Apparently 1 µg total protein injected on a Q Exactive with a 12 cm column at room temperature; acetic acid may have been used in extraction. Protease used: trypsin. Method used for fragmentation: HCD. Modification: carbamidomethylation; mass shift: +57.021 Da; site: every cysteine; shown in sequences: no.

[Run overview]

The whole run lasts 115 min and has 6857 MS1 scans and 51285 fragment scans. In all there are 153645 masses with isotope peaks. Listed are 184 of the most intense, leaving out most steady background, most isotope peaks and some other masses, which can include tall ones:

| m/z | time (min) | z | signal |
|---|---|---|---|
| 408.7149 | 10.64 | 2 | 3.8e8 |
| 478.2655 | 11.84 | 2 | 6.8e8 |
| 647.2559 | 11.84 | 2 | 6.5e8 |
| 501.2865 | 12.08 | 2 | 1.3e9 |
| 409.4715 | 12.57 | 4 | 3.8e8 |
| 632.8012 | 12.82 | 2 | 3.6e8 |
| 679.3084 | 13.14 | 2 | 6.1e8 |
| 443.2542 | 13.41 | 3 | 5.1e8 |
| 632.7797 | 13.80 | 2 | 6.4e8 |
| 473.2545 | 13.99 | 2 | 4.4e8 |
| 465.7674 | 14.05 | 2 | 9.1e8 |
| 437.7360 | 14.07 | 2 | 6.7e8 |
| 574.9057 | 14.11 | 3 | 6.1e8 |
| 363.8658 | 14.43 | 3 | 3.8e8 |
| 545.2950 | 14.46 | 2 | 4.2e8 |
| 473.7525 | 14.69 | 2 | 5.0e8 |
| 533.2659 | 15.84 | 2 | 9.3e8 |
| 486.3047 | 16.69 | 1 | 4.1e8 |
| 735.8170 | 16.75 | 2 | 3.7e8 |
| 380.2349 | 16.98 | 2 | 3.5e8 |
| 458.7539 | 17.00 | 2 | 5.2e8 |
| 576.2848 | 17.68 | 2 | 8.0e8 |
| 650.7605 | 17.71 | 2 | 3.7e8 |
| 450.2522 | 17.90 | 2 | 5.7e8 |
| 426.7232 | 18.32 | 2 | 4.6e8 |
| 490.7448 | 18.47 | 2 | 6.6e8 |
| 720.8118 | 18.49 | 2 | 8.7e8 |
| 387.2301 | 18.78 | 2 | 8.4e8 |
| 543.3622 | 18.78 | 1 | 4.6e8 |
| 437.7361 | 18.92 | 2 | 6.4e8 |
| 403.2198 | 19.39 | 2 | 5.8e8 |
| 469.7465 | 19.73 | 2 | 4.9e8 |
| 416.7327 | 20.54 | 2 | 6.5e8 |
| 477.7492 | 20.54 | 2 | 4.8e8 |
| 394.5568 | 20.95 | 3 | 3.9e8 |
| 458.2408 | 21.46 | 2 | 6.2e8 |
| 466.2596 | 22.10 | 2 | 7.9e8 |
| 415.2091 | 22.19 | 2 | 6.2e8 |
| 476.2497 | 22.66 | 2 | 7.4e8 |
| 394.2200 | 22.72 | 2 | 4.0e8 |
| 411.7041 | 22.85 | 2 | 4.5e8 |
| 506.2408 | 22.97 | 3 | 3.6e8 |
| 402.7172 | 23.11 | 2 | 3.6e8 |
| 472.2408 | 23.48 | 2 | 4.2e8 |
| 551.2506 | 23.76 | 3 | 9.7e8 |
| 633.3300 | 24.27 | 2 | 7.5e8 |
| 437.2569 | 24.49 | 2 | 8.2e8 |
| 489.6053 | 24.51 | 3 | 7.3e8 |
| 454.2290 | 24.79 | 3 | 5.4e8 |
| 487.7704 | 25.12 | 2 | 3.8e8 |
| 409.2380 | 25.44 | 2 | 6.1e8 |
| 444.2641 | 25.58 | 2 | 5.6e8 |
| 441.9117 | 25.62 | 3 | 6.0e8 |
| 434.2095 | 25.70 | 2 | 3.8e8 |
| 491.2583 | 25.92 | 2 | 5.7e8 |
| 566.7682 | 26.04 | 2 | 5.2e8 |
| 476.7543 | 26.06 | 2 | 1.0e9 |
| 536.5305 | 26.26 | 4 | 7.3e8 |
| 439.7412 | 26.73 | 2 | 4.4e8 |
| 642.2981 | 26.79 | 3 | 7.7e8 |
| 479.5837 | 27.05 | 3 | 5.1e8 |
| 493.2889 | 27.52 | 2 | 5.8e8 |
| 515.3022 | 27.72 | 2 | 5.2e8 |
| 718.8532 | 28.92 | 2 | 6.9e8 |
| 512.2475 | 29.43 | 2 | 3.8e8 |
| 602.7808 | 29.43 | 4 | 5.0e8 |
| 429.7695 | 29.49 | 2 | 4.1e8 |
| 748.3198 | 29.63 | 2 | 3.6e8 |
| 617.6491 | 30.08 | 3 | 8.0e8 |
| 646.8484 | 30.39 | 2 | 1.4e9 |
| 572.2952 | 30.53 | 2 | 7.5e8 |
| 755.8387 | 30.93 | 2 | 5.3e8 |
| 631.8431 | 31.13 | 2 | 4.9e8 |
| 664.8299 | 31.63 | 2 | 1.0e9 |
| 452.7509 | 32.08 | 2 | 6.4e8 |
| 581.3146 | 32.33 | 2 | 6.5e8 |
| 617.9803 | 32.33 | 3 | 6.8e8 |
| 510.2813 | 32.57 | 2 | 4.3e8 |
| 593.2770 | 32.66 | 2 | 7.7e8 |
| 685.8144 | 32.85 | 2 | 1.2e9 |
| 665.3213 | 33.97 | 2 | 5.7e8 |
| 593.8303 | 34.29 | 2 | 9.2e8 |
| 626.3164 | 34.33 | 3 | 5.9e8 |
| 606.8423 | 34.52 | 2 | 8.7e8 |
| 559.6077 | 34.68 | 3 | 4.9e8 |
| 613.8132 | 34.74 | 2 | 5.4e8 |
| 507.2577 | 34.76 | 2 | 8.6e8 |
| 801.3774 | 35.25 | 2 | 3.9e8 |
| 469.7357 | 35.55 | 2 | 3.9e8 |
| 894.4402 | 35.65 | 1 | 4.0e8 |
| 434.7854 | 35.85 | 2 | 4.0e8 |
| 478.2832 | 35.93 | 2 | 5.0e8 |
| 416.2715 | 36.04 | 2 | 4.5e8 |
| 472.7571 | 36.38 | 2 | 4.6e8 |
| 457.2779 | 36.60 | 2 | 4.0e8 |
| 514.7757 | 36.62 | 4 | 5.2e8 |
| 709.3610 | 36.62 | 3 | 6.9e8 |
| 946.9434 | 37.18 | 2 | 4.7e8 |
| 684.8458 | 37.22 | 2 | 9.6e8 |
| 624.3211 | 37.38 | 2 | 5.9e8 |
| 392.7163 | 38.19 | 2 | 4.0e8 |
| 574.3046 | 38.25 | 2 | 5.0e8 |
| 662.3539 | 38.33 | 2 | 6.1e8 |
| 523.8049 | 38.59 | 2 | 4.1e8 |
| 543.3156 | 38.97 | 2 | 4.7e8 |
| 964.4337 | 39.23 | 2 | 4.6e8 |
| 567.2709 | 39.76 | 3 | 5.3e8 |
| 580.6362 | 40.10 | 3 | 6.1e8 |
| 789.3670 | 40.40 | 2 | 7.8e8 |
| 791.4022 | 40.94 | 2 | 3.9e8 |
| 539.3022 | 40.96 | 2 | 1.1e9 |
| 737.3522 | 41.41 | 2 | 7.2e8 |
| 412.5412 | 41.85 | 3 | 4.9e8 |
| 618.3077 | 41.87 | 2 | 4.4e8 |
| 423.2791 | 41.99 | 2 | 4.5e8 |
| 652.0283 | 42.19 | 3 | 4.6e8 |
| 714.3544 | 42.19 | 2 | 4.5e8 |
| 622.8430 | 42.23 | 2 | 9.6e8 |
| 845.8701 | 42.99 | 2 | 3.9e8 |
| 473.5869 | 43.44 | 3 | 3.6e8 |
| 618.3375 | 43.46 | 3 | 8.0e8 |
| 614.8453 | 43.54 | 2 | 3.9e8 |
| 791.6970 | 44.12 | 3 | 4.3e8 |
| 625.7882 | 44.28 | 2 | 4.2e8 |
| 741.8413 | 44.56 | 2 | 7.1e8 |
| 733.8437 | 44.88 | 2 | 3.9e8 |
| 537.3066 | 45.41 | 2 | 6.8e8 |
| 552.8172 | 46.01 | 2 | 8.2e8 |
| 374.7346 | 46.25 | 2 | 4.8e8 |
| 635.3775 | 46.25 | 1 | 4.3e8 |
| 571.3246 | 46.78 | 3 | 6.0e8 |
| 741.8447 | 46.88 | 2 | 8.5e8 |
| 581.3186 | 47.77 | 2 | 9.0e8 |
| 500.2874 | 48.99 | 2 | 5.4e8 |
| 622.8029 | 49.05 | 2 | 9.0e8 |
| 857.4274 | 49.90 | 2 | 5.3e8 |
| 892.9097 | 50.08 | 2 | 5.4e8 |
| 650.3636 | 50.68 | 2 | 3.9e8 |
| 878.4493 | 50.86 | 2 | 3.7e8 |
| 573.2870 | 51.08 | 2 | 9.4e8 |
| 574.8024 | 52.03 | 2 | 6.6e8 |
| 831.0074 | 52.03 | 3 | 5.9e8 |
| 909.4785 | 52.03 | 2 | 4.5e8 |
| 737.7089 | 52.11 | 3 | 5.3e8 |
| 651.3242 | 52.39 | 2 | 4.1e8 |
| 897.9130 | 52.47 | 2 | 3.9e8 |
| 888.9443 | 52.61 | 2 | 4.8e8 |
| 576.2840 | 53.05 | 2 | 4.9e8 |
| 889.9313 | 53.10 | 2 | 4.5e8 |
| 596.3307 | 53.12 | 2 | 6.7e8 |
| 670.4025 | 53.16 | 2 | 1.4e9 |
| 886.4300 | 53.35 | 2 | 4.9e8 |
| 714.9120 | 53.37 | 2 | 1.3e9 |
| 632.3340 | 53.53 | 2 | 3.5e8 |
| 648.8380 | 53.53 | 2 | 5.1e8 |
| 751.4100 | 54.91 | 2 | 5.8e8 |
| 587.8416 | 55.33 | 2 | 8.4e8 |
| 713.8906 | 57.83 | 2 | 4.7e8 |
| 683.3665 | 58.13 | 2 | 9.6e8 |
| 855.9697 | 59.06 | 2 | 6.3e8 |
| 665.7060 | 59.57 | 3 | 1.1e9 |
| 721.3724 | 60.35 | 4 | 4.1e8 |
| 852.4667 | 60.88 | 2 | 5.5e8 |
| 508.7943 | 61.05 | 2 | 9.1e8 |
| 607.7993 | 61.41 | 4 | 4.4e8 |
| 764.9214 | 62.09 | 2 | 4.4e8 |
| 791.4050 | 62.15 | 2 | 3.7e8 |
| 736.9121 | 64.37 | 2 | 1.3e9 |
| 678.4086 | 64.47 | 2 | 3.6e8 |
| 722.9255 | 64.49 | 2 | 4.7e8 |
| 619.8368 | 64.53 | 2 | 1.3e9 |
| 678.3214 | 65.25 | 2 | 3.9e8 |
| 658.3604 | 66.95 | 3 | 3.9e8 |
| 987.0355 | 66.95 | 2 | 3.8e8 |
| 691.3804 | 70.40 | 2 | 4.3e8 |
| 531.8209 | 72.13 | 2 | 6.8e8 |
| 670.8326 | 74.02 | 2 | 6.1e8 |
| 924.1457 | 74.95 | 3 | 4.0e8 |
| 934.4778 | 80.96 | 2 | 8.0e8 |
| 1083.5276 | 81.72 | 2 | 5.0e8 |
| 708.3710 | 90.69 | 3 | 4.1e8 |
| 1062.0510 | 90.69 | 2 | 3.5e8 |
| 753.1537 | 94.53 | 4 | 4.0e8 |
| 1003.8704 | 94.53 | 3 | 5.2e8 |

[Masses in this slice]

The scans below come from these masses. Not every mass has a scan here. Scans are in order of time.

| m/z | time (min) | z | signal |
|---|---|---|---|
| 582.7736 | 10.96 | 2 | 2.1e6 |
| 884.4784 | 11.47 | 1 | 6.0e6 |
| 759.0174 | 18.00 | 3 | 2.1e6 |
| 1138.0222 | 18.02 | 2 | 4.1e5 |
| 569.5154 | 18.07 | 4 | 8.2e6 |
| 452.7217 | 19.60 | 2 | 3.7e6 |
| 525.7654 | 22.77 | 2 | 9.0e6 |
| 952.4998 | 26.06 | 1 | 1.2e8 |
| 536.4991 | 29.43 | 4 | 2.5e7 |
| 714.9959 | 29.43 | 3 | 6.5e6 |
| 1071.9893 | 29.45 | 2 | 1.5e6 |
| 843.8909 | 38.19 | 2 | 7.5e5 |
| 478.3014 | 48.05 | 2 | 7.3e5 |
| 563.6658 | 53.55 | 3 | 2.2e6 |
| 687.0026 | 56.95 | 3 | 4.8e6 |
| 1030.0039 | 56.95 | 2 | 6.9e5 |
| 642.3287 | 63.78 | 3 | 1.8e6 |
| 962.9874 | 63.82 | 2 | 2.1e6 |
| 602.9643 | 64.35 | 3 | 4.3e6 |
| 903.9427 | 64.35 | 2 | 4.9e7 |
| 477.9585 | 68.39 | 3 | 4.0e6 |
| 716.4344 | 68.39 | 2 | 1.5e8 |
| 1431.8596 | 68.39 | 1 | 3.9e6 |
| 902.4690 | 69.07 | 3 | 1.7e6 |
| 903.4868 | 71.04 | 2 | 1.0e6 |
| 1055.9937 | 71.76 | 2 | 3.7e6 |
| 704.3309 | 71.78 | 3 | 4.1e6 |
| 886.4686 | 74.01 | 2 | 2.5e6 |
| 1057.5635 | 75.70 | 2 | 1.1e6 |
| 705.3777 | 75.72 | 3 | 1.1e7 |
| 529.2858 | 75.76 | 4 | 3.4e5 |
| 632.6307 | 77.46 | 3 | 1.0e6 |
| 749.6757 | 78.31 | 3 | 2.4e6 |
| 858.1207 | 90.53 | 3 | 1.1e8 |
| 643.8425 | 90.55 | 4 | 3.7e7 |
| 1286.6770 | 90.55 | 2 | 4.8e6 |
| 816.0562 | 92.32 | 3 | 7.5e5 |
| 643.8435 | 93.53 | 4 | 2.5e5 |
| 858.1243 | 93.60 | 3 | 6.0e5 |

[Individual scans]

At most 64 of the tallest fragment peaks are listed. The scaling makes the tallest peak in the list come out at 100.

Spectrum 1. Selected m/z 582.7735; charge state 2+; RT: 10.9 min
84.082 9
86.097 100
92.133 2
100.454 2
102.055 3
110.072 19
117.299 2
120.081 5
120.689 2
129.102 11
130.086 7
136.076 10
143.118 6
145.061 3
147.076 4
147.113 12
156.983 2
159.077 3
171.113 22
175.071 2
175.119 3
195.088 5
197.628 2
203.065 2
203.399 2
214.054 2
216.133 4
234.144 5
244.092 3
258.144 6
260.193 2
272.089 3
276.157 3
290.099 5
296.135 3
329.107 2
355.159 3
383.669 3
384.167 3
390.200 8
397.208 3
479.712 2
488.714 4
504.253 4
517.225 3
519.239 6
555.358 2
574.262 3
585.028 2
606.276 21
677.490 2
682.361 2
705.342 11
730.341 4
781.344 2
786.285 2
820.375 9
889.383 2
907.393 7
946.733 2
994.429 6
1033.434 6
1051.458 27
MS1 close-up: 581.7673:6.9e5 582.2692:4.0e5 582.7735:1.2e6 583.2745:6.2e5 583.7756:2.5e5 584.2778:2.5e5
Fragment assignments: 147.113 (y1 +K) | 276.157 (y2 +E) | 390.200 (y3 +N) | 519.239 (y4 +E) | 606.276 (y5 +S) | 705.342 (y6 +V) | 820.375 (y7 +D) | 907.393 (y8 +S) | 994.429 (y9 +S) | 1051.458 (y10 +G) | 171.113 (b2 +IG) | 258.144 (b3 +S) | 889.383 (b9) | 129.102 (y1-H2O) | 130.086 (y1-NH3) | 488.714 (y9-H2O++) | 1033.434 (y10-H2O) | 517.225 (y10-H2O++) | 143.118 (a2) | 574.262 (parent-NH3++) | 145.061 (int(GS)) | 147.076 (int(SS-CO)) | 175.071 (int(SS)) | 203.065 (int(SD)) | 244.092 (int(EN)) | 272.089 (int(SSD-H2O)) | 290.099 (int(SSD)) | 84.082 (K-NH3 immonium) | 86.097 (L/I immonium) | 102.055 (E immonium)
Candidate sequences:
  IGSSDVSENEK	almost certain, 99%

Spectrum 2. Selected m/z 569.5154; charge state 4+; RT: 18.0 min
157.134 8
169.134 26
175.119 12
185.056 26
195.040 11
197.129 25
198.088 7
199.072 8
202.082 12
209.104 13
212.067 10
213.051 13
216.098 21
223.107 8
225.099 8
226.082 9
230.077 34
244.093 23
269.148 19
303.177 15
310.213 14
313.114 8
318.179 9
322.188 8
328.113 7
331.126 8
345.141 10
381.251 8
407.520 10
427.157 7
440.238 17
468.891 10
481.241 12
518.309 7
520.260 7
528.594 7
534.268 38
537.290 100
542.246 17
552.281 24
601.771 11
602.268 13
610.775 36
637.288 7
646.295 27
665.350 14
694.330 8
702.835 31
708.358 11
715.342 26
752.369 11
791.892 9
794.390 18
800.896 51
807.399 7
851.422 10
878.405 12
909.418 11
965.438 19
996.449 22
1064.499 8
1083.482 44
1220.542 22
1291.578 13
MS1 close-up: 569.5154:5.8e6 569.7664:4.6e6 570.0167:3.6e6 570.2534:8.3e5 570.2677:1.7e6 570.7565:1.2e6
Fragment assignments: 175.119 (y1 +R) | 303.177 (y2 +Q) | 440.238 (y3 +H) | 537.290 (y4 +P) | 269.148 (y4++) | 665.350 (y5 +Q) | 794.390 (y6 +E) | 909.418 (y7 +D) | 996.449 (y8 +S) | 1083.482 (y9 +S) | 542.246 (y9++) | 1220.542 (y10 +H) | 610.775 (y10++) | 407.520 (y10+++) | 1291.578 (y11 +A) | 646.295 (y11++) | 702.835 (y12++ +L) | 468.891 (y12+++) | 752.369 (y13++ +V) | 800.896 (y14++ +P) | 534.268 (y14+++) | 851.422 (y15++ +T) | 230.077 (b2 +DN) | 331.126 (b3 +T) | 520.260 (y4-NH3) | 601.771 (y10-H2O++) | 602.268 (y10-NH3++) | 637.288 (y11-H2O++) | 791.892 (y14-H2O++) | 212.067 (b2-H2O) | 213.051 (b2-NH3) | 313.114 (b3-H2O) | 427.157 (b4-H2O) | 202.082 (a2) | 169.134 (int(PV-CO)) | 197.129 (int(PV)) | 198.088 (int(NT-H2O)) | 209.104 (int(AH)) | 216.098 (int(NT)) | 225.099 (int(HS)) | 226.082 (int(NE-H2O)) | 244.093 (int(NE)) | 310.213 (int(PVL)) | 322.188 (int(LAH)) | 345.141 (int(TNE)) | 381.251 (int(PVLA)) | 518.309 (int(PVLAH))
Candidate sequences:
  DNTNETPVLAHSSDEQPHQR	almost certain, 99%

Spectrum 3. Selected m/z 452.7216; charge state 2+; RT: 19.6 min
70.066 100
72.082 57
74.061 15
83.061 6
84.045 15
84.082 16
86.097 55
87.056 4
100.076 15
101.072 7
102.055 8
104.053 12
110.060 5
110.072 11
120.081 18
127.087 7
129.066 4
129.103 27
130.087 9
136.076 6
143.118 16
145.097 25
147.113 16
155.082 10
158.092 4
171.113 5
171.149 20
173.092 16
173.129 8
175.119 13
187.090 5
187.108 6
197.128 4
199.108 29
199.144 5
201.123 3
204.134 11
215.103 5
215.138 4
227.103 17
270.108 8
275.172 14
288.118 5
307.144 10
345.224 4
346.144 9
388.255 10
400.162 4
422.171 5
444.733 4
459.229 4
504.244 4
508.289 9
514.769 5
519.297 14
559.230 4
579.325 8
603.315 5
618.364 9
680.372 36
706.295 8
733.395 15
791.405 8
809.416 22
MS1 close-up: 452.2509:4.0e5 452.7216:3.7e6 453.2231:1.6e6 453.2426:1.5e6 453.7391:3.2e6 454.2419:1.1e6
Fragment assignments: 147.113 (y1 +K) | 307.144 (y2 +C) | 422.171 (y3 +D) | 559.230 (y4 +H) | 706.295 (y5 +F) | 199.144 (b2 +VV) | 129.103 (y1-H2O) | 130.087 (y1-NH3) | 171.149 (a2) | 72.082 (V immonium) | 84.082 (K-NH3 immonium) | 110.072 (H immonium) | 120.081 (F immonium)
Candidate sequences:
  VVFHDCK	more likely than not, 80%

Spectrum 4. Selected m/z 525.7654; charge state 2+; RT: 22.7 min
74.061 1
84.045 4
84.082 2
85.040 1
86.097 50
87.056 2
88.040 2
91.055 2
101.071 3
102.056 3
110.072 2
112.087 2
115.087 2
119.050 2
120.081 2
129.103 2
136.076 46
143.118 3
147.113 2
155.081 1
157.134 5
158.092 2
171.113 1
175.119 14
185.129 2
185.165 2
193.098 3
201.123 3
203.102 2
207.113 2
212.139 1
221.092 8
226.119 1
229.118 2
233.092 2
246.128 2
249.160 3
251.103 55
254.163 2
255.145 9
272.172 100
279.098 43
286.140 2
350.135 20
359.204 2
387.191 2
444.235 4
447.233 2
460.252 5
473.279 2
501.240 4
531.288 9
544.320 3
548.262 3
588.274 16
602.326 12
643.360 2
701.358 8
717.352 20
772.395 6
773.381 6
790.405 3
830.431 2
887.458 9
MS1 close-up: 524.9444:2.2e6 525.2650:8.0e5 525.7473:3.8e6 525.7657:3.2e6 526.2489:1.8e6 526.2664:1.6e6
Fragment assignments: 175.119 (y1 +R) | 272.172 (y2 +P) | 359.204 (y3 +S) | 460.252 (y4 +T) | 531.288 (y5 +A) | 602.326 (y6 +A) | 717.352 (y7 +D) | 830.431 (y8 +I) | 887.458 (y9 +G) | 444.235 (y9++) | 221.092 (b2 +YG) | 158.092 (y1-NH3) | 254.163 (y2-H2O) | 255.145 (y2-NH3) | 193.098 (a2) | 143.118 (int(GI-CO)) | 171.113 (int(GI)) | 201.123 (int(ID-CO)) | 229.118 (int(ID)) | 286.140 (int(GID)) | 74.061 (T immonium) | 86.097 (L/I immonium) | 88.040 (D immonium) | 112.087 (R-NH3 immonium) | 136.076 (Y immonium)
Candidate sequences:
  YGIDAATSPR	almost certain, 99%

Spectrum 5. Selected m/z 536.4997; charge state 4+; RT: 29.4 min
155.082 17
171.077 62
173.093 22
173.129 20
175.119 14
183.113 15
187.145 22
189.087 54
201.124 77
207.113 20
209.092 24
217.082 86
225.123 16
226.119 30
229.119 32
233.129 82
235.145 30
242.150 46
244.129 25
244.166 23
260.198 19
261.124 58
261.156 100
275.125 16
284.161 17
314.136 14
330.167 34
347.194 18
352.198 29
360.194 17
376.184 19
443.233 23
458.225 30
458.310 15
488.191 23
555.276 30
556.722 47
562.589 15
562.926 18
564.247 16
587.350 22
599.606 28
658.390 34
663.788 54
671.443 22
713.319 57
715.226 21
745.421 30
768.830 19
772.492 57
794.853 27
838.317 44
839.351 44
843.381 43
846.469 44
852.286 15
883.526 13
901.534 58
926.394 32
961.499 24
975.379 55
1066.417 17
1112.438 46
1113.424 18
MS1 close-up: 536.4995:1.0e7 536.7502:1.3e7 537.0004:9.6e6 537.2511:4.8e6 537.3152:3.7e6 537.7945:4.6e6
Fragment assignments: 261.156 (y2 +NK) | 376.184 (y3 +D) | 564.247 (y5 +GM) | 838.317 (y7 +NC) | 975.379 (y8 +H) | 488.191 (y8++) | 1112.438 (y9 +H) | 556.722 (y9++) | 663.788 (y11++ +TI) | 713.319 (y12++ +V) | 794.853 (y13++ +Y) | 843.381 (y14++ +P) | 562.589 (y14+++) | 217.082 (b2 +TD) | 330.167 (b3 +I) | 458.225 (b4 +Q) | 555.276 (b5 +P) | 244.129 (y2-NH3) | 189.087 (a2) | 352.198 (int(TIH)) | 360.194 (int(PYV)) | 562.926 (y14+++ isotope)
Candidate sequences:
  TDIQPYVTIHHNCGMDNK	almost certain, 99%

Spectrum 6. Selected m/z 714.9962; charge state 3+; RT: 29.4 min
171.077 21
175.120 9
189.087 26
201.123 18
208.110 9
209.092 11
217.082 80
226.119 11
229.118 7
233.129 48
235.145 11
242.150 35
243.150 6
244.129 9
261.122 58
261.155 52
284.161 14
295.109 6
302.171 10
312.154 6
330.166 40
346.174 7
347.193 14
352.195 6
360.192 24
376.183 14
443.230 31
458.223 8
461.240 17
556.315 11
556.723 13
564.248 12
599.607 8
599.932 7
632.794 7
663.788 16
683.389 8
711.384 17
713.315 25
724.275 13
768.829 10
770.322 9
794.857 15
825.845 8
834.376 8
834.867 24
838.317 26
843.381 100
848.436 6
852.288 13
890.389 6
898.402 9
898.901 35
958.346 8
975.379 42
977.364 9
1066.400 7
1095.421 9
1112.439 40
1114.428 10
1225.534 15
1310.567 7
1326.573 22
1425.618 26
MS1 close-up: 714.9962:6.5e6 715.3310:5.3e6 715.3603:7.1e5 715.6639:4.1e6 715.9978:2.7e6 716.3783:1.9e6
Same neutral mass as scan 5, at another charge and at about the same time. Shared peaks include scan 5's y7, y8, y9, y9++, y11++, y12++, y13++ and y14++.
Fragment assignments: 261.155 (y2 +NK) | 376.183 (y3 +D) | 564.248 (y5 +GM) | 724.275 (y6 +C) | 838.317 (y7 +N) | 975.379 (y8 +H) | 1112.439 (y9 +H) | 556.723 (y9++) | 1225.534 (y10 +I) | 1326.573 (y11 +T) | 663.788 (y11++) | 713.315 (y12++ +V) | 794.857 (y13++ +Y) | 843.381 (y14++ +P) | 217.082 (b2 +TD) | 330.166 (b3 +I) | 458.223 (b4 +Q) | 244.129 (y2-NH3) | 958.346 (y8-NH3) | 1095.421 (y9-NH3) | 834.376 (y14-H2O++) | 834.867 (y14-NH3++) | 898.402 (y15-H2O++) | 898.901 (y15-NH3++) | 312.154 (b3-H2O) | 189.087 (a2) | 302.171 (a3) | 201.123 (int(VT)) | 226.119 (int(QP)) | 229.118 (int(DI)) | 233.129 (int(PY-CO)) | 242.150 (int(IQ)) | 261.122 (int(PY)) | 360.192 (int(PYV)) | 461.240 (int(PYVT)) | 711.384 (int(PYVTIH))
Candidate sequences:
  TDIQPYVTIHHNCGMDNK	almost certain, 99%

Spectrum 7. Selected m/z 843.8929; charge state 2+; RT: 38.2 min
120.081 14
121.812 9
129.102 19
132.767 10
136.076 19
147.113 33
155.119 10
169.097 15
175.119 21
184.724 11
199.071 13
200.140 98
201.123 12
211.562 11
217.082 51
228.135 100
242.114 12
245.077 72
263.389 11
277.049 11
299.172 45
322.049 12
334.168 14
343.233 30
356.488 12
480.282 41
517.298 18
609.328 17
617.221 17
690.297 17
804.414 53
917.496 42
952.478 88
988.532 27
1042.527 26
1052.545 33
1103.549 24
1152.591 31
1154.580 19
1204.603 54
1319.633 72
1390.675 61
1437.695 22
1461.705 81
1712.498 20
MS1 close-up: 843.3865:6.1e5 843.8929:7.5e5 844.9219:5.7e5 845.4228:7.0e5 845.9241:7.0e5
Fragment assignments: 147.113 (y1 +K) | 480.282 (y4 +SFV) | 609.328 (y5 +E) | 952.478 (y8 +TNQ) | 1152.591 (y10 +TV) | 245.077 (b2 +DE) | 129.102 (y1-H2O) | 617.221 (b6-H2O) | 217.082 (a2) | 120.081 (F immonium)
Candidate sequences:
  DEMGTTVTNQESFVK selected as M+1	highly likely, 90%

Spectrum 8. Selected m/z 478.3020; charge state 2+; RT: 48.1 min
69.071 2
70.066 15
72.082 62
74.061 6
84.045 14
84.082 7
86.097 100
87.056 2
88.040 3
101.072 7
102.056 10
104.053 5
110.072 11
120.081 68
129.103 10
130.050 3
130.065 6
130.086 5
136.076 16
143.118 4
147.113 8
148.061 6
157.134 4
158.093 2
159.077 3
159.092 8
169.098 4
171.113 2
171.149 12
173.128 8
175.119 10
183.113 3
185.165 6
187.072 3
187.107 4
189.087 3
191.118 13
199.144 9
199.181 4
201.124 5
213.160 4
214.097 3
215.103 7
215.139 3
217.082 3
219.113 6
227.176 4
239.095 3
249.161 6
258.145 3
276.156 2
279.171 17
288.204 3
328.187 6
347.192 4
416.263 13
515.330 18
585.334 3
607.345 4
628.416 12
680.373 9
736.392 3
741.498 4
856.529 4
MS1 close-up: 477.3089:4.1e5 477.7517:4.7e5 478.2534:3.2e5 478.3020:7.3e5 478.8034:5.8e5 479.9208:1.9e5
Fragment assignments: 175.119 (y1 +R) | 416.263 (y4 +GIA) | 515.330 (y5 +V) | 628.416 (y6 +L) | 741.498 (y7 +I) | 856.529 (y8 +D) | 215.103 (b2 +VD) | 328.187 (b3 +I) | 158.093 (y1-NH3) | 187.107 (a2) | 72.082 (V immonium) | 86.097 (L/I immonium) | 88.040 (D immonium)
Candidate sequences:
  VDILVGIAR	almost certain, 99%

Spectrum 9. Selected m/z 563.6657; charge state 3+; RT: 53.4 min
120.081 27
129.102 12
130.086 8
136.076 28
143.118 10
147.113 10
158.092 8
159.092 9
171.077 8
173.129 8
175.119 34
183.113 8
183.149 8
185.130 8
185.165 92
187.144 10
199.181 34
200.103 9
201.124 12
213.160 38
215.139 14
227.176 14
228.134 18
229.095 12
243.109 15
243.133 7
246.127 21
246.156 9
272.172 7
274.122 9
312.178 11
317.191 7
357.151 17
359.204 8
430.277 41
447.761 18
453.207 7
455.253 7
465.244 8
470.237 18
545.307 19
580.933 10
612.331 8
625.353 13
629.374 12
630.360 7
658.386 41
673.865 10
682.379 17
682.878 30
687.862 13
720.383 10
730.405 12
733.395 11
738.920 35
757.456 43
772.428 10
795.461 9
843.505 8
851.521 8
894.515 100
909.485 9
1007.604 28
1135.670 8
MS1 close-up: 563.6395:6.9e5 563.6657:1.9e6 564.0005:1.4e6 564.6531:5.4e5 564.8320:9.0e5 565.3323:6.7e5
Fragment assignments: 175.119 (y1 +R) | 246.156 (y2 +A) | 317.191 (y3 +A) | 430.277 (y4 +L) | 545.307 (y5 +D) | 658.386 (y6 +L) | 757.456 (y7 +V) | 894.515 (y8 +H) | 447.761 (y8++) | 1007.604 (y9 +I) | 1135.670 (y10 +Q) | 625.353 (y11++ +N) | 455.253 (y12+++ +N) | 738.920 (y13++ +L) | 213.160 (b2 +VL) | 630.360 (b11++) | 158.092 (y1-NH3) | 673.865 (y12-NH3++) | 730.405 (y13-NH3++) | 185.165 (a2) | 185.130 (int(LA)) | 199.181 (int(LL-CO)) | 227.176 (int(LL)) | 228.134 (int(LN)) | 229.095 (int(NN)) | 243.109 (int(NQ)) | 357.151 (int(NNQ)) | 465.244 (int(HVLD)) | 470.237 (int(LNNQ))
Candidate sequences:
  VLLNNQIHVLDLAAR	almost certain, 99%

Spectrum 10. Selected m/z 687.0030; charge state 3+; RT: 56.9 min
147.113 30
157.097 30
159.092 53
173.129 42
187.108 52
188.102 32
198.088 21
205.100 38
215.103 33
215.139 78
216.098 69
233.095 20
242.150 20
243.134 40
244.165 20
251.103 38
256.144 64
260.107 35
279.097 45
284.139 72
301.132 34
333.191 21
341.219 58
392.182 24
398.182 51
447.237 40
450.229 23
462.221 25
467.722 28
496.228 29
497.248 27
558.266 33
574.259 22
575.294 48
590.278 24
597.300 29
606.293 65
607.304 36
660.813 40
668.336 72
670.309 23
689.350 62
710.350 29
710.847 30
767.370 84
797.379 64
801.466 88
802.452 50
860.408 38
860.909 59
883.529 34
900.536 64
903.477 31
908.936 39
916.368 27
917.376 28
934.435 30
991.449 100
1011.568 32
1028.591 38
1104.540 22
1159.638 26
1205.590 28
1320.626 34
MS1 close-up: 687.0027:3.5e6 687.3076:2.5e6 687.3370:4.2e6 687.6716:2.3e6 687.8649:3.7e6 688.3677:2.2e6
Fragment assignments: 450.229 (y4) | 597.300 (y5 +F) | 668.336 (y6 +A) | 797.379 (y7 +E) | 934.435 (y8 +H) | 467.722 (y8++) | 496.228 (y9++ +G) | 1104.540 (y10 +I) | 1205.590 (y11 +T) | 1320.626 (y12 +D) | 660.813 (y12++) | 710.350 (y13++ +V) | 767.370 (y14++ +N) | 860.408 (y15++ +W) | 908.936 (y16++ +P) | 606.293 (y16+++) | 243.134 (b2 +LE) | 215.139 (a2) | 398.182 (int(PWN)) | 497.248 (int(PWNV)) | 159.092 (W immonium) | 710.847 (y13++ isotope) | 860.909 (y15++ isotope)
Candidate sequences:
  LEPWNVDTIGHEAFSTSR	almost certain, 99%
Another precursor seems to contribute: TMEGDCEVAYTIVQEGEK (3+, m/z 686.97): 147.113 (y1) | 233.095 (b2) | 462.221 (y4) | 590.278 (y5) | 689.350 (y6) | 903.477 (y8)

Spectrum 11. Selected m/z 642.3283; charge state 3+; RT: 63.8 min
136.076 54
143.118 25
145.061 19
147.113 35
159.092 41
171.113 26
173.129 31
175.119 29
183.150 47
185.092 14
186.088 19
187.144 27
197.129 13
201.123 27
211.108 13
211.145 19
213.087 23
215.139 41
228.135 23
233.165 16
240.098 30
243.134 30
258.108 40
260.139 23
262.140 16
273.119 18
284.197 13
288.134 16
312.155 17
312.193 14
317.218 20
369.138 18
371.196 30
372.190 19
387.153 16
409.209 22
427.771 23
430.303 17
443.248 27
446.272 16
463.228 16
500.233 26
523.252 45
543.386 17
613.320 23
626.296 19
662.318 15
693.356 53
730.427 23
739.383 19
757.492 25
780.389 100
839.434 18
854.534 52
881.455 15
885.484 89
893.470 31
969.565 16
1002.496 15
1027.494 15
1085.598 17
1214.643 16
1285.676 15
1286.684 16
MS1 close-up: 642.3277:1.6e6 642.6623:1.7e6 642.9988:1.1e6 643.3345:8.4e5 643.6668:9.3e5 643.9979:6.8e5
Fragment assignments: 147.113 (y1 +K) | 262.140 (y2 +D) | 409.209 (y3 +F) | 523.252 (y4 +N) | 693.356 (y6 +GI) | 780.389 (y7 +S) | 893.470 (y8 +L) | 243.134 (b2 +IE) | 371.196 (b3 +Q) | 500.233 (b4 +E) | 613.320 (b5 +L) | 215.139 (a2) | 273.119 (int(SGQ)) | 369.138 (int(EQE-H2O)) | 372.190 (int(SGIN)) | 387.153 (int(EQE))
Candidate sequences:
  IEQELFSGQLSGINFDK	almost certain, 99%
Another precursor seems to contribute: GSPLTWAETVPHIDYIK (3+, m/z 643.00): 145.061 (b2) | 885.484 (y7) | 1085.598 (y9) | 1214.643 (y10) | 1285.676 (y11)

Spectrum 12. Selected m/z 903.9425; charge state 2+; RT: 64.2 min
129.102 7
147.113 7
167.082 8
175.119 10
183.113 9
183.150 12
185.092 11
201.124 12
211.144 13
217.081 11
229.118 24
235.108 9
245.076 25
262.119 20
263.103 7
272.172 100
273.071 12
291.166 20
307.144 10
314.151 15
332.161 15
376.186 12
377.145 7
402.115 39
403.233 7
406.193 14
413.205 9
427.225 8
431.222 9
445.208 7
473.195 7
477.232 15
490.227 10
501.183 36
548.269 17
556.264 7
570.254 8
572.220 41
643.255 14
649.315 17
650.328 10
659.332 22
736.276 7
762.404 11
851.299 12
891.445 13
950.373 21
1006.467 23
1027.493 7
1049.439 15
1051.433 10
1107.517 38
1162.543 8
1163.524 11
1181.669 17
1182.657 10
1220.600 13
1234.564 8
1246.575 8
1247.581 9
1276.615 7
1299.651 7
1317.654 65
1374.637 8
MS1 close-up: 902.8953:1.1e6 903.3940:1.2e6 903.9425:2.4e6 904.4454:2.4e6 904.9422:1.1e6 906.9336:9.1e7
Fragment assignments: 147.113 (y1 +K) | 291.166 (y3 +GS) | 406.193 (y4 +D) | 477.232 (y5 +A) | 548.269 (y6 +A) | 649.315 (y7 +T) | 762.404 (y8 +L) | 891.445 (y9 +E) | 1006.467 (y10 +D) | 1107.517 (y11 +T) | 1220.600 (y12 +L) | 1317.654 (y13 +P) | 659.332 (y13++) | 229.118 (b2 +LD) | 376.186 (b3 +F) | 490.227 (b4 +N) | 129.102 (y1-H2O) | 1299.651 (y13-H2O) | 650.328 (y13-H2O++) | 570.254 (b5-NH3) | 201.124 (a2) | 377.145 (int(DFN)) | 556.264 (int(PLTDE))
Candidate sequences:
  LDFNPLTDELTAADGSK	almost certain, 99%

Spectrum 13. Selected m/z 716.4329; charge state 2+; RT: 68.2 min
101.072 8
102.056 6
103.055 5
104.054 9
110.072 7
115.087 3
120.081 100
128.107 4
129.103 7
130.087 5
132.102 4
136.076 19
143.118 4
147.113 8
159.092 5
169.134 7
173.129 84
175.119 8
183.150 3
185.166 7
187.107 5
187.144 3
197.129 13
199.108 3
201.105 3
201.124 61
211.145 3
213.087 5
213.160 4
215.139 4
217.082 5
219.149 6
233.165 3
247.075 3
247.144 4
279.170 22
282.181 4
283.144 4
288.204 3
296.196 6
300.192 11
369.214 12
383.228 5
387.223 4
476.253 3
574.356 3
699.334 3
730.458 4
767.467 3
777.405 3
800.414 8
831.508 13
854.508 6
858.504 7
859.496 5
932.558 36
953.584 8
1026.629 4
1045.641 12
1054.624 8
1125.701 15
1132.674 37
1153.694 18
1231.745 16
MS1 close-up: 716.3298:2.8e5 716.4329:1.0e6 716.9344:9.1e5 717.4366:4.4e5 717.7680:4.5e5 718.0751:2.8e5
Fragment assignments: 132.102 (y1 +L) | 279.170 (y2 +F) | 574.356 (y5 +PVV) | 730.458 (y6 +R) | 831.508 (y7 +T) | 932.558 (y8 +T) | 1045.641 (y9 +L) | 1132.674 (y10 +S) | 1231.745 (y11 +V) | 201.124 (b2 +SI) | 300.192 (b3 +V) | 387.223 (b4 +S) | 858.504 (b8) | 1054.624 (b10 +PV) | 1153.694 (b11 +V) | 282.181 (b3-H2O) | 369.214 (b4-H2O) | 173.129 (a2) | 1026.629 (a10) | 1125.701 (a11) | 169.134 (int(PV-CO)) | 185.166 (int(IV-CO)) | 187.107 (int(VS)) | 187.144 (int(LT-CO)) | 197.129 (int(PV)) | 213.160 (int(IV)) | 215.139 (int(LT)) | 219.149 (int(VF-CO)) | 247.144 (int(VF)) | 296.196 (int(PVV)) | 120.081 (F immonium)
Candidate sequences:
  SIVSLTTRPVVFL	almost certain, 99%

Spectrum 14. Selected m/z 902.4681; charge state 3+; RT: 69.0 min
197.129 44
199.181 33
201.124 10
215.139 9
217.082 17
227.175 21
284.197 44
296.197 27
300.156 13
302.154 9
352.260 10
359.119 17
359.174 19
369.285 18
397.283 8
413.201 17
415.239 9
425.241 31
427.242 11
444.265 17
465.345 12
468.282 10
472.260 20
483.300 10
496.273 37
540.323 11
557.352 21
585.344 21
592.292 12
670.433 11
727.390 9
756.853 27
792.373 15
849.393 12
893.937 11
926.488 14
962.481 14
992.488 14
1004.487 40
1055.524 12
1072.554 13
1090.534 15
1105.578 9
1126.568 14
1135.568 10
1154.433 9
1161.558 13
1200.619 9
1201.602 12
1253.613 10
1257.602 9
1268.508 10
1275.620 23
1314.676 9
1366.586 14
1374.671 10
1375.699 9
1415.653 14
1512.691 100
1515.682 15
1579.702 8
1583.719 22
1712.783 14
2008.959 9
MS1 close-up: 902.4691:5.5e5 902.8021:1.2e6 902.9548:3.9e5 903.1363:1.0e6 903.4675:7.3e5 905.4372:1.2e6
Fragment assignments: 727.390 (y6) | 926.488 (y8 +AQ) | 1055.524 (y9 +E) | 1126.568 (y10 +A) | 1415.653 (y12 +CE) | 1512.691 (y13 +P) | 756.853 (y13++) | 1583.719 (y14 +A) | 792.373 (y14++) | 1712.783 (y15 +E) | 1004.487 (y18++ +PVV) | 227.175 (b2 +LL) | 284.197 (b3 +G) | 397.283 (b4 +L) | 585.344 (b6 +MG) | 199.181 (a2) | 369.285 (a4) | 557.352 (a6) | 296.197 (int(PVV)) | 300.156 (int(VEA)) | 302.154 (int(GLM)) | 359.174 (int(GLMG)) | 415.239 (int(LGLM)) | 425.241 (int(PVVE)) | 496.273 (int(PVVEA))
Candidate sequences:
  LLGLMGIPVVEAPCEAEAQCAHLVK	almost certain, 99%

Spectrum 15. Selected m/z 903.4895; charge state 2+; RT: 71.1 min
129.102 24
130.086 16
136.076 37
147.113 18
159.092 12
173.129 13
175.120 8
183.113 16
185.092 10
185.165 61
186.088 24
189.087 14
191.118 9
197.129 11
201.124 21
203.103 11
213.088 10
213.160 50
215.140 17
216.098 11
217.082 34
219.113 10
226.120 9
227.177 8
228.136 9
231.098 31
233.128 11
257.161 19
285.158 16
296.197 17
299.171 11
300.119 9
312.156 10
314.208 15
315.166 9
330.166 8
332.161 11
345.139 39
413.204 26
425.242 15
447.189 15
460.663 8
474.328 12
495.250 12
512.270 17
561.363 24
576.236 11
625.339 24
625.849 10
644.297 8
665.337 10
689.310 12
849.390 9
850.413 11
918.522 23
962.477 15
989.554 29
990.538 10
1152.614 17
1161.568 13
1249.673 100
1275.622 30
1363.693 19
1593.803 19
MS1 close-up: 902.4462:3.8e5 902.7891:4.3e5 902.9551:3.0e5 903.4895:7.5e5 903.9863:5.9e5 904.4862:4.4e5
Fragment assignments: 147.113 (y1 +K) | 474.328 (y4 +TLL) | 561.363 (y5 +S) | 918.522 (y8 +DEI) | 989.554 (y9 +A) | 1152.614 (y10 +Y) | 1249.673 (y11 +P) | 625.339 (y11++) | 1593.803 (y14 +TEN) | 213.160 (b2 +IV) | 314.208 (b3 +T) | 129.102 (y1-H2O) | 130.086 (y1-NH3) | 296.197 (b3-H2O) | 425.242 (b4-H2O) | 185.165 (a2) | 173.129 (int(VT-CO)) | 183.113 (int(VT-H2O)) | 189.087 (int(ST)) | 197.129 (int(TL-H2O)) | 201.124 (int(VT)) | 203.103 (int(TE-CO)) | 213.088 (int(TE-H2O)) | 215.140 (int(TL)) | 227.177 (int(LL)) | 231.098 (int(TE)) | 312.156 (int(VTE-H2O)) | 330.166 (int(VTE)) | 332.161 (int(PYA)) | 345.139 (int(TEN)) | 447.189 (int(PYAD)) | 689.310 (int(PYADEI)) | 136.076 (Y immonium)
Candidate sequences:
  IVTENPYADEISTLLK	highly likely, 90%

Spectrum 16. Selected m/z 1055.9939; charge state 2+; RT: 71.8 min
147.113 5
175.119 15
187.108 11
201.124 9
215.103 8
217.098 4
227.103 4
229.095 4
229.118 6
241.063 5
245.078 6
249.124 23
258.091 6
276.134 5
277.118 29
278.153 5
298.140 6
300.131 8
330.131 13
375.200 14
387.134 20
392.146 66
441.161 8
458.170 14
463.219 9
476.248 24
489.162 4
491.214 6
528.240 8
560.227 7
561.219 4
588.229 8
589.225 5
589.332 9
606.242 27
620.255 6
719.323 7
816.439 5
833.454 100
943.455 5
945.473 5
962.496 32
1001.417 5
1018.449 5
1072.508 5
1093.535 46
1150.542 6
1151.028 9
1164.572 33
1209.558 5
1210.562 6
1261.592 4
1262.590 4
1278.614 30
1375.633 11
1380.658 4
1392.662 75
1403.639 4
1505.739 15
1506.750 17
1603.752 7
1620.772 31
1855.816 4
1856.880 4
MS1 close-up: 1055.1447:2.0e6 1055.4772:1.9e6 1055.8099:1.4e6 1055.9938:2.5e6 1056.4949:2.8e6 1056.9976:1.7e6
Fragment assignments: 175.119 (y1 +R) | 375.200 (y3 +AE) | 476.248 (y4 +T) | 589.332 (y5 +L) | 833.454 (y7 +PF) | 962.496 (y8 +E) | 1093.535 (y9 +M) | 1164.572 (y10 +A) | 1278.614 (y11 +N) | 1392.662 (y12 +N) | 1505.739 (y13 +I) | 1620.772 (y14 +D) | 277.118 (b2 +FE) | 392.146 (b3 +D) | 491.214 (b4 +V) | 606.242 (b5 +D) | 719.323 (b6 +I) | 1018.449 (b9 +NNA) | 945.473 (y8-NH3) | 1261.592 (y11-NH3) | 1375.633 (y12-NH3) | 1603.752 (y14-NH3) | 588.229 (b5-H2O) | 1001.417 (b9-NH3) | 249.124 (a2) | 463.219 (a4) | 187.108 (int(DV-CO)) | 201.124 (int(DI-CO)) | 215.103 (int(DV)) | 227.103 (int(EP)) | 229.095 (int(NN)) | 229.118 (int(DI)) | 245.078 (int(ED)) | 300.131 (int(NNA)) | 330.131 (int(DVD)) | 1262.590 (y11-NH3 isotope) | 1506.750 (y13 isotope)
Candidate sequences:
  FEDVDINNAMEPFLTAER	almost certain, 99%
Another precursor seems to contribute: CPEAMFQPSFLGMESAGIHETSYNSIMK (3+, m/z 1054.81): 147.113 (y1) | 258.091 (b2) | 278.153 (y2) | 387.134 (b3) | 458.170 (b4) | 943.455 (y8) | 1209.558 (y10)

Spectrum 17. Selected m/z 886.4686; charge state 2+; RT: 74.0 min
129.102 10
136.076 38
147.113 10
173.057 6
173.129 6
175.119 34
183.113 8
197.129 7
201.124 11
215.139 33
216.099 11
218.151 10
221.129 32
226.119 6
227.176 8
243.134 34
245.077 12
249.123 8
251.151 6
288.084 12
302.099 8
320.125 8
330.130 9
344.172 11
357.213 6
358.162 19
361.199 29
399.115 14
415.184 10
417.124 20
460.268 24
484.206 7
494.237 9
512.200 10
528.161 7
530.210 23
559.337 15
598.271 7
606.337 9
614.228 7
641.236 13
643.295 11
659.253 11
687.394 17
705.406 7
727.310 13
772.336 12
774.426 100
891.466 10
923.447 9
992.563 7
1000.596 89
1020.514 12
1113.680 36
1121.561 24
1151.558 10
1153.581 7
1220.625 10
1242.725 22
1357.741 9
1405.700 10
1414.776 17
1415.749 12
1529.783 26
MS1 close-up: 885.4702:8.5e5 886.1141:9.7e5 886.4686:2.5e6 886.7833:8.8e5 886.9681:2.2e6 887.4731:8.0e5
Fragment assignments: 175.119 (y1 +R) | 361.199 (y2 +W) | 460.268 (y3 +V) | 559.337 (y4 +V) | 687.394 (y5 +Q) | 774.426 (y6 +S) | 1000.596 (y8 +LL) | 1113.680 (y9 +L) | 1242.725 (y10 +E) | 1357.741 (y11 +D) | 1414.776 (y12 +G) | 243.134 (b2 +LE) | 358.162 (b3 +D) | 415.184 (b4 +G) | 530.210 (b5 +D) | 659.253 (b6 +E) | 772.336 (b7 +L) | 344.172 (y2-NH3) | 512.200 (b5-H2O) | 641.236 (b6-H2O) | 215.139 (a2) | 173.057 (int(DG)) | 173.129 (int(LS-CO)) | 183.113 (int(LS-H2O)) | 201.124 (int(LS)) | 216.099 (int(SQ)) | 227.176 (int(LL)) | 245.077 (int(ED)) | 288.084 (int(DGD)) | 302.099 (int(EDG)) | 417.124 (int(EDGD))
Candidate sequences:
  LEDGDELLLSQVVWR	almost certain, 99%

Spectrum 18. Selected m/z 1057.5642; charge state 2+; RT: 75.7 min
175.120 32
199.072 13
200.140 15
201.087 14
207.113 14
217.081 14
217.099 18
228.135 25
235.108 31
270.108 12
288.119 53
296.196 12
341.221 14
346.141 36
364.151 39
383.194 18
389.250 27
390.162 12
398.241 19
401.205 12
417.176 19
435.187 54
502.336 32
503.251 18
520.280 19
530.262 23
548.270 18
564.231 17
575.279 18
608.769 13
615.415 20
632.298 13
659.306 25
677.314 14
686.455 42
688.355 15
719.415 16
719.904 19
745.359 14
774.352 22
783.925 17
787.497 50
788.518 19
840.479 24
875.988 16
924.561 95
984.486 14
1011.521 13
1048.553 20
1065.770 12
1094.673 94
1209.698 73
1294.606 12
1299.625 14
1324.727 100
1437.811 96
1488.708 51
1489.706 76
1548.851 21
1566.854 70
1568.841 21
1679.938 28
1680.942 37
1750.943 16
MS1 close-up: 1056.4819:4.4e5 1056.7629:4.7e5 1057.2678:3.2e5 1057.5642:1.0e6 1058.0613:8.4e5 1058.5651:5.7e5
Fragment assignments: 175.120 (y1 +R) | 389.250 (y3 +TL) | 502.336 (y4 +L) | 615.415 (y5 +L) | 686.455 (y6 +A) | 787.497 (y7 +T) | 924.561 (y8 +H) | 1094.673 (y10 +GI) | 1209.698 (y11 +D) | 1324.727 (y12 +D) | 1437.811 (y13 +L) | 719.415 (y13++) | 1566.854 (y14 +E) | 783.925 (y14++) | 1679.938 (y15 +L) | 840.479 (y15++) | 875.988 (y16++ +A) | 235.108 (b2 +FS) | 364.151 (b3 +E) | 435.187 (b4 +A) | 548.270 (b5 +L) | 677.314 (b6 +E) | 1548.851 (y14-H2O) | 217.099 (b2-H2O) | 346.141 (b3-H2O) | 417.176 (b4-H2O) | 530.262 (b5-H2O) | 659.306 (b6-H2O) | 207.113 (a2) | 520.280 (a5) | 1048.553 (parent-H2O++) | 199.072 (int(SE-H2O)) | 201.087 (int(EA)) | 217.081 (int(SE)) | 270.108 (int(SEA-H2O)) | 288.119 (int(SEA)) | 401.205 (int(SEAL)) | 1680.942 (y15 isotope)
Candidate sequences:
  FSEALELDDGIHTALLTLR	almost certain, 99%

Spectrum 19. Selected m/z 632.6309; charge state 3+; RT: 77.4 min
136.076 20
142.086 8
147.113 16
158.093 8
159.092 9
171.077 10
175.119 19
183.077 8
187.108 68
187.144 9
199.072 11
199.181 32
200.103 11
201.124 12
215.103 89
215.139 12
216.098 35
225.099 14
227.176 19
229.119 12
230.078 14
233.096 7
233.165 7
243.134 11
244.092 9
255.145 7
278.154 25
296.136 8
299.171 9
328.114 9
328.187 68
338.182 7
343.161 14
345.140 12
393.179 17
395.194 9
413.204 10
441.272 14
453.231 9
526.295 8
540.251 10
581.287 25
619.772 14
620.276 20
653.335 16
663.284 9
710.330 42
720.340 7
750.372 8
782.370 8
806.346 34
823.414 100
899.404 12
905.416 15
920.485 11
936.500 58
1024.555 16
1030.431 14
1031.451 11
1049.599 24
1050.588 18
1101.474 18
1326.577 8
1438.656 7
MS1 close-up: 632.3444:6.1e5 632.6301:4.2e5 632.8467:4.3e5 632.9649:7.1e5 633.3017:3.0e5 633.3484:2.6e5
Fragment assignments: 147.113 (y1 +K) | 278.154 (y2 +M) | 393.179 (y3 +D) | 540.251 (y4 +F) | 653.335 (y5 +L) | 899.404 (y7 +MD) | 1030.431 (y8 +M) | 1101.474 (y9 +A) | 619.772 (y10++ +H) | 663.284 (y11++ +S) | 1438.656 (y12 +I) | 216.098 (b2 +TN) | 345.140 (b3 +E) | 199.072 (b2-NH3) | 328.114 (b3-NH3) | 620.276 (y10++ isotope)
Candidate sequences:
  TNEIISHAMMDLFDMK	almost certain, 99%

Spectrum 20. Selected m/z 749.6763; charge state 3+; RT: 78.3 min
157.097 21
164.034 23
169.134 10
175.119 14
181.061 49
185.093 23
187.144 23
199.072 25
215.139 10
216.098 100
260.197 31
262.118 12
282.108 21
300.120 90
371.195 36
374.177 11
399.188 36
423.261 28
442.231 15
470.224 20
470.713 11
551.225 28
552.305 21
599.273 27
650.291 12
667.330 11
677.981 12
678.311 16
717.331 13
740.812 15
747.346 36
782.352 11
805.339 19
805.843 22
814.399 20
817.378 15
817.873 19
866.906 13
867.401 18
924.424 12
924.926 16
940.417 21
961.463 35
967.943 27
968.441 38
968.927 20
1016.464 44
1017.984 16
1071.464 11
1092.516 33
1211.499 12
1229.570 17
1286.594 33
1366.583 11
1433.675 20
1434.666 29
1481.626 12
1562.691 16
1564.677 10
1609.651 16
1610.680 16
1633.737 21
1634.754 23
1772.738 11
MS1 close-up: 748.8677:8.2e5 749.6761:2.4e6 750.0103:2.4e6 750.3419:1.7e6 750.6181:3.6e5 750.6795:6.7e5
Fragment assignments: 260.197 (y2 +LK) | 423.261 (y3 +Y) | 552.305 (y4 +E) | 667.330 (y5 +D) | 814.399 (y6 +F) | 961.463 (y7 +F) | 1092.516 (y8 +M) | 1229.570 (y9 +H) | 1286.594 (y10 +G) | 1433.675 (y11 +F) | 717.331 (y11++) | 1562.691 (y12 +E) | 1633.737 (y13 +A) | 817.378 (y13++) | 866.906 (y14++ +V) | 924.424 (y15++ +D) | 967.943 (y16++ +S) | 1016.464 (y17++ +P) | 677.981 (y17+++) | 216.098 (b2 +SQ) | 399.188 (y6-NH3++) | 199.072 (b2-NH3) | 157.097 (int(PS-CO)) | 185.093 (int(PS)) | 282.108 (int(PSD-H2O)) | 300.120 (int(PSD)) | 470.224 (int(PSDVA)) | 599.273 (int(PSDVAE)) | 678.311 (y17+++ isotope) | 817.873 (y13++ isotope) | 867.401 (y14++ isotope) | 924.926 (y15++ isotope) | 968.441 (y16++ isotope) | 1434.666 (y11 isotope) | 1634.754 (y13 isotope)
Candidate sequences:
  SQPSDVAEFGHMFFDEYLK	almost certain, 99%

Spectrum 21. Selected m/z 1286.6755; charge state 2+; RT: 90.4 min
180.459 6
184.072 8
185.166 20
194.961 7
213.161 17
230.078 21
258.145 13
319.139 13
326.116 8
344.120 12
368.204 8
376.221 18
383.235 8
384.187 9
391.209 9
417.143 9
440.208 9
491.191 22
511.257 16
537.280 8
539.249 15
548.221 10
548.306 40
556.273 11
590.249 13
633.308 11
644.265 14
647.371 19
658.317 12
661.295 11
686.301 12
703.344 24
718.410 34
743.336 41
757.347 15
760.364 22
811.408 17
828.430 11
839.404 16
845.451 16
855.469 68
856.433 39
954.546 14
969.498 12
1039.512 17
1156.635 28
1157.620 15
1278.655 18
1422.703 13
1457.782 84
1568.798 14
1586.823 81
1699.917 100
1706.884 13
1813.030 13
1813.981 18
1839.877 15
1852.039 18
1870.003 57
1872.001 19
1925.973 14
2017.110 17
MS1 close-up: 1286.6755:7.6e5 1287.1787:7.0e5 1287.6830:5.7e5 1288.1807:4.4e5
Fragment assignments: 376.221 (y3 +TQK) | 548.306 (y5 +TA) | 647.371 (y6 +V) | 718.410 (y7 +A) | 855.469 (y8 +H) | 954.546 (y9 +V) | 1156.635 (y11 +TT) | 1457.782 (y14 +GLM) | 1586.823 (y15 +E) | 1699.917 (y16 +I) | 1870.003 (y18 +GI) | 213.161 (b2 +VI) | 556.273 (b5 +NDN) | 703.344 (b6 +F) | 760.364 (b7 +G) | 1925.973 (b18) | 258.145 (y2-NH3) | 539.249 (b5-NH3) | 743.336 (b7-NH3) | 969.498 (b9-NH3) | 185.166 (a2) | 230.078 (int(ND)) | 319.139 (int(NFG)) | 344.120 (int(NDN)) | 491.191 (int(NDNF))
Candidate sequences:
  VINDNFGIIEGLMTTVHAVTATQK	almost certain, 99%

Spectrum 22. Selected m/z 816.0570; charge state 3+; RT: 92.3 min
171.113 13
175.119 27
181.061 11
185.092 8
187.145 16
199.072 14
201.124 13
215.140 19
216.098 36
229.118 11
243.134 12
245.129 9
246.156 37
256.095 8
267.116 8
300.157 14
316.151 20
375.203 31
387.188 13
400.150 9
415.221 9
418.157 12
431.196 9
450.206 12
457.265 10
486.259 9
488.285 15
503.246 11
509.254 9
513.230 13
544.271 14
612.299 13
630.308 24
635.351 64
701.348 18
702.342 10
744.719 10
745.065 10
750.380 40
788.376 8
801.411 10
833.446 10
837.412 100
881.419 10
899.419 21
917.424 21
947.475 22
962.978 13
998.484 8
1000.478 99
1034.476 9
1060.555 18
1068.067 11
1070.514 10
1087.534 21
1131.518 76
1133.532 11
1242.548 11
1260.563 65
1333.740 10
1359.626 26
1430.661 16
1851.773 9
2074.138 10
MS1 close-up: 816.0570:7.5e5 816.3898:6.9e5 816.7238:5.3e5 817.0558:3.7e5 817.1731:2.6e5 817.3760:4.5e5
Fragment assignments: 175.119 (y1 +R) | 246.156 (y2 +A) | 375.203 (y3 +E) | 488.285 (y4 +L) | 635.351 (y5 +F) | 750.380 (y6 +D) | 837.412 (y7 +S) | 1000.478 (y8 +Y) | 1131.518 (y9 +M) | 1260.563 (y10 +E) | 1359.626 (y11 +V) | 1430.661 (y12 +A) | 216.098 (b2 +SQ) | 418.157 (b4 +SD) | 630.308 (b6 +LV) | 701.348 (b7 +A) | 788.376 (b8 +S) | 917.424 (b9 +E) | 1087.534 (b11 +VA) | 1242.548 (y10-H2O) | 199.072 (b2-NH3) | 400.150 (b4-H2O) | 513.230 (b5-H2O) | 612.299 (b6-H2O) | 899.419 (b9-H2O) | 998.484 (b10-H2O) | 1070.514 (b11-NH3) | 171.113 (int(VA)) | 201.124 (int(DL-CO)) | 215.140 (int(LE-CO)) | 229.118 (int(DL)) | 243.134 (int(LE)) | 300.157 (int(EVA)) | 316.151 (int(SDL)) | 387.188 (int(VASE)) | 415.221 (int(SDLV)) | 431.196 (int(AVEM))
Candidate sequences:
  SQSDLVASEVAVEMYSDFLEAR	almost certain, 99%

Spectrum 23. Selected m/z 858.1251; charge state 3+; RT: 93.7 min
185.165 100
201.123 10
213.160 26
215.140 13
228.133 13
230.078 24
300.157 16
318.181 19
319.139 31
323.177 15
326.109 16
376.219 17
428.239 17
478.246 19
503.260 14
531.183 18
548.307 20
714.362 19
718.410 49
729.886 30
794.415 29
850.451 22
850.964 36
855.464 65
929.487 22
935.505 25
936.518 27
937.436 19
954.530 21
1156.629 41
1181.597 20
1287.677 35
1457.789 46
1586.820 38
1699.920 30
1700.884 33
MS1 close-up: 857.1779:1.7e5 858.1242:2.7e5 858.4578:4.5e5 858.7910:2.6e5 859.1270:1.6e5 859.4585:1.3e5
The same neutral mass as scan 21, at another charge, but 3 min later. Recurring here: that scan's y5, y7, y8, y9, y11, y14, y15 and y16.
Fragment assignments: 376.219 (y3 +TQK) | 548.307 (y5 +TA) | 718.410 (y7 +AV) | 855.464 (y8 +H) | 428.239 (y8++) | 954.530 (y9 +V) | 1156.629 (y11 +TT) | 1287.677 (y12 +M) | 1457.789 (y14 +GL) | 1586.820 (y15 +E) | 1699.920 (y16 +I) | 850.451 (y16++) | 935.505 (y18++ +GI) | 213.160 (b2 +VI) | 936.518 (y9-H2O) | 1700.884 (b16-NH3) | 185.165 (a2) | 201.123 (int(TV)) | 228.133 (int(IN)) | 230.078 (int(ND)) | 300.157 (int(IEG)) | 318.181 (int(FGI)) | 319.139 (int(NFG))
Candidate sequences:
  VINDNFGIIEGLMTTVHAVTATQK	almost certain, 99%

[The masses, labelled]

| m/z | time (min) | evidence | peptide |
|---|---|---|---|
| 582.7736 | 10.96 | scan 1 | IGSSDVSENEK |
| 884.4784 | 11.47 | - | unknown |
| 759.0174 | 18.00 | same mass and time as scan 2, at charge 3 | DNTNETPVLAHSSDEQPHQR |
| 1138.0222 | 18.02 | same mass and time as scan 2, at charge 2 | DNTNETPVLAHSSDEQPHQR |
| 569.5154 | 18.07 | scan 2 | DNTNETPVLAHSSDEQPHQR |
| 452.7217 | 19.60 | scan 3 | VVFHDCK (uncertain) |
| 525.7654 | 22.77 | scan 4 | YGIDAATSPR |
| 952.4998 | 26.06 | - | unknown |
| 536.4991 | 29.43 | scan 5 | TDIQPYVTIHHNCGMDNK |
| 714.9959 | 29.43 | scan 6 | TDIQPYVTIHHNCGMDNK |
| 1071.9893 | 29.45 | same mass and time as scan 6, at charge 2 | TDIQPYVTIHHNCGMDNK |
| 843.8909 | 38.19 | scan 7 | DEMGTTVTNQESFVK selected as M+1 |
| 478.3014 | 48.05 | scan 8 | VDILVGIAR |
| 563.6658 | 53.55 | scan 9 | VLLNNQIHVLDLAAR |
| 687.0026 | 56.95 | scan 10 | LEPWNVDTIGHEAFSTSR |
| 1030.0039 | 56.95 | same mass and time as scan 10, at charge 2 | LEPWNVDTIGHEAFSTSR |
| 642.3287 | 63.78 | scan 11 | IEQELFSGQLSGINFDK |
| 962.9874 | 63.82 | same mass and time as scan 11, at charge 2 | IEQELFSGQLSGINFDK |
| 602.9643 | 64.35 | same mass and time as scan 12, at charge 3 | LDFNPLTDELTAADGSK |
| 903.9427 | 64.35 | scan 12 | LDFNPLTDELTAADGSK |
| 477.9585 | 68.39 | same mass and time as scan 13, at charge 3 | SIVSLTTRPVVFL |
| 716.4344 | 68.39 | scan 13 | SIVSLTTRPVVFL |
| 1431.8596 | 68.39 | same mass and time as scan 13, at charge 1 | SIVSLTTRPVVFL |
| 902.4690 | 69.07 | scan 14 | LLGLMGIPVVEAPCEAEAQCAHLVK |
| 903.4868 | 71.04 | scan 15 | IVTENPYADEISTLLK |
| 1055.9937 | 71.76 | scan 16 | FEDVDINNAMEPFLTAER |
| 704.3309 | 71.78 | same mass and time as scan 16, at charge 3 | FEDVDINNAMEPFLTAER |
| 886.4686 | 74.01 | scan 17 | LEDGDELLLSQVVWR |
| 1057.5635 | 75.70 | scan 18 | FSEALELDDGIHTALLTLR |
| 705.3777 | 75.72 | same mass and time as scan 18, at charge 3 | FSEALELDDGIHTALLTLR |
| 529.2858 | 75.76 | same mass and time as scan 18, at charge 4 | FSEALELDDGIHTALLTLR |
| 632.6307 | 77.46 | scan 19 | TNEIISHAMMDLFDMK |
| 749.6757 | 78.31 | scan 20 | SQPSDVAEFGHMFFDEYLK |
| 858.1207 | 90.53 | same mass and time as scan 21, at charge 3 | VINDNFGIIEGLMTTVHAVTATQK |
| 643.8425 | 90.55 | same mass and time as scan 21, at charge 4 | VINDNFGIIEGLMTTVHAVTATQK |
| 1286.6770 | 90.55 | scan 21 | VINDNFGIIEGLMTTVHAVTATQK |
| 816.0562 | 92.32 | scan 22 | SQSDLVASEVAVEMYSDFLEAR |
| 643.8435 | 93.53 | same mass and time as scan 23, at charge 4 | VINDNFGIIEGLMTTVHAVTATQK |
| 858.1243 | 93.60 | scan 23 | VINDNFGIIEGLMTTVHAVTATQK |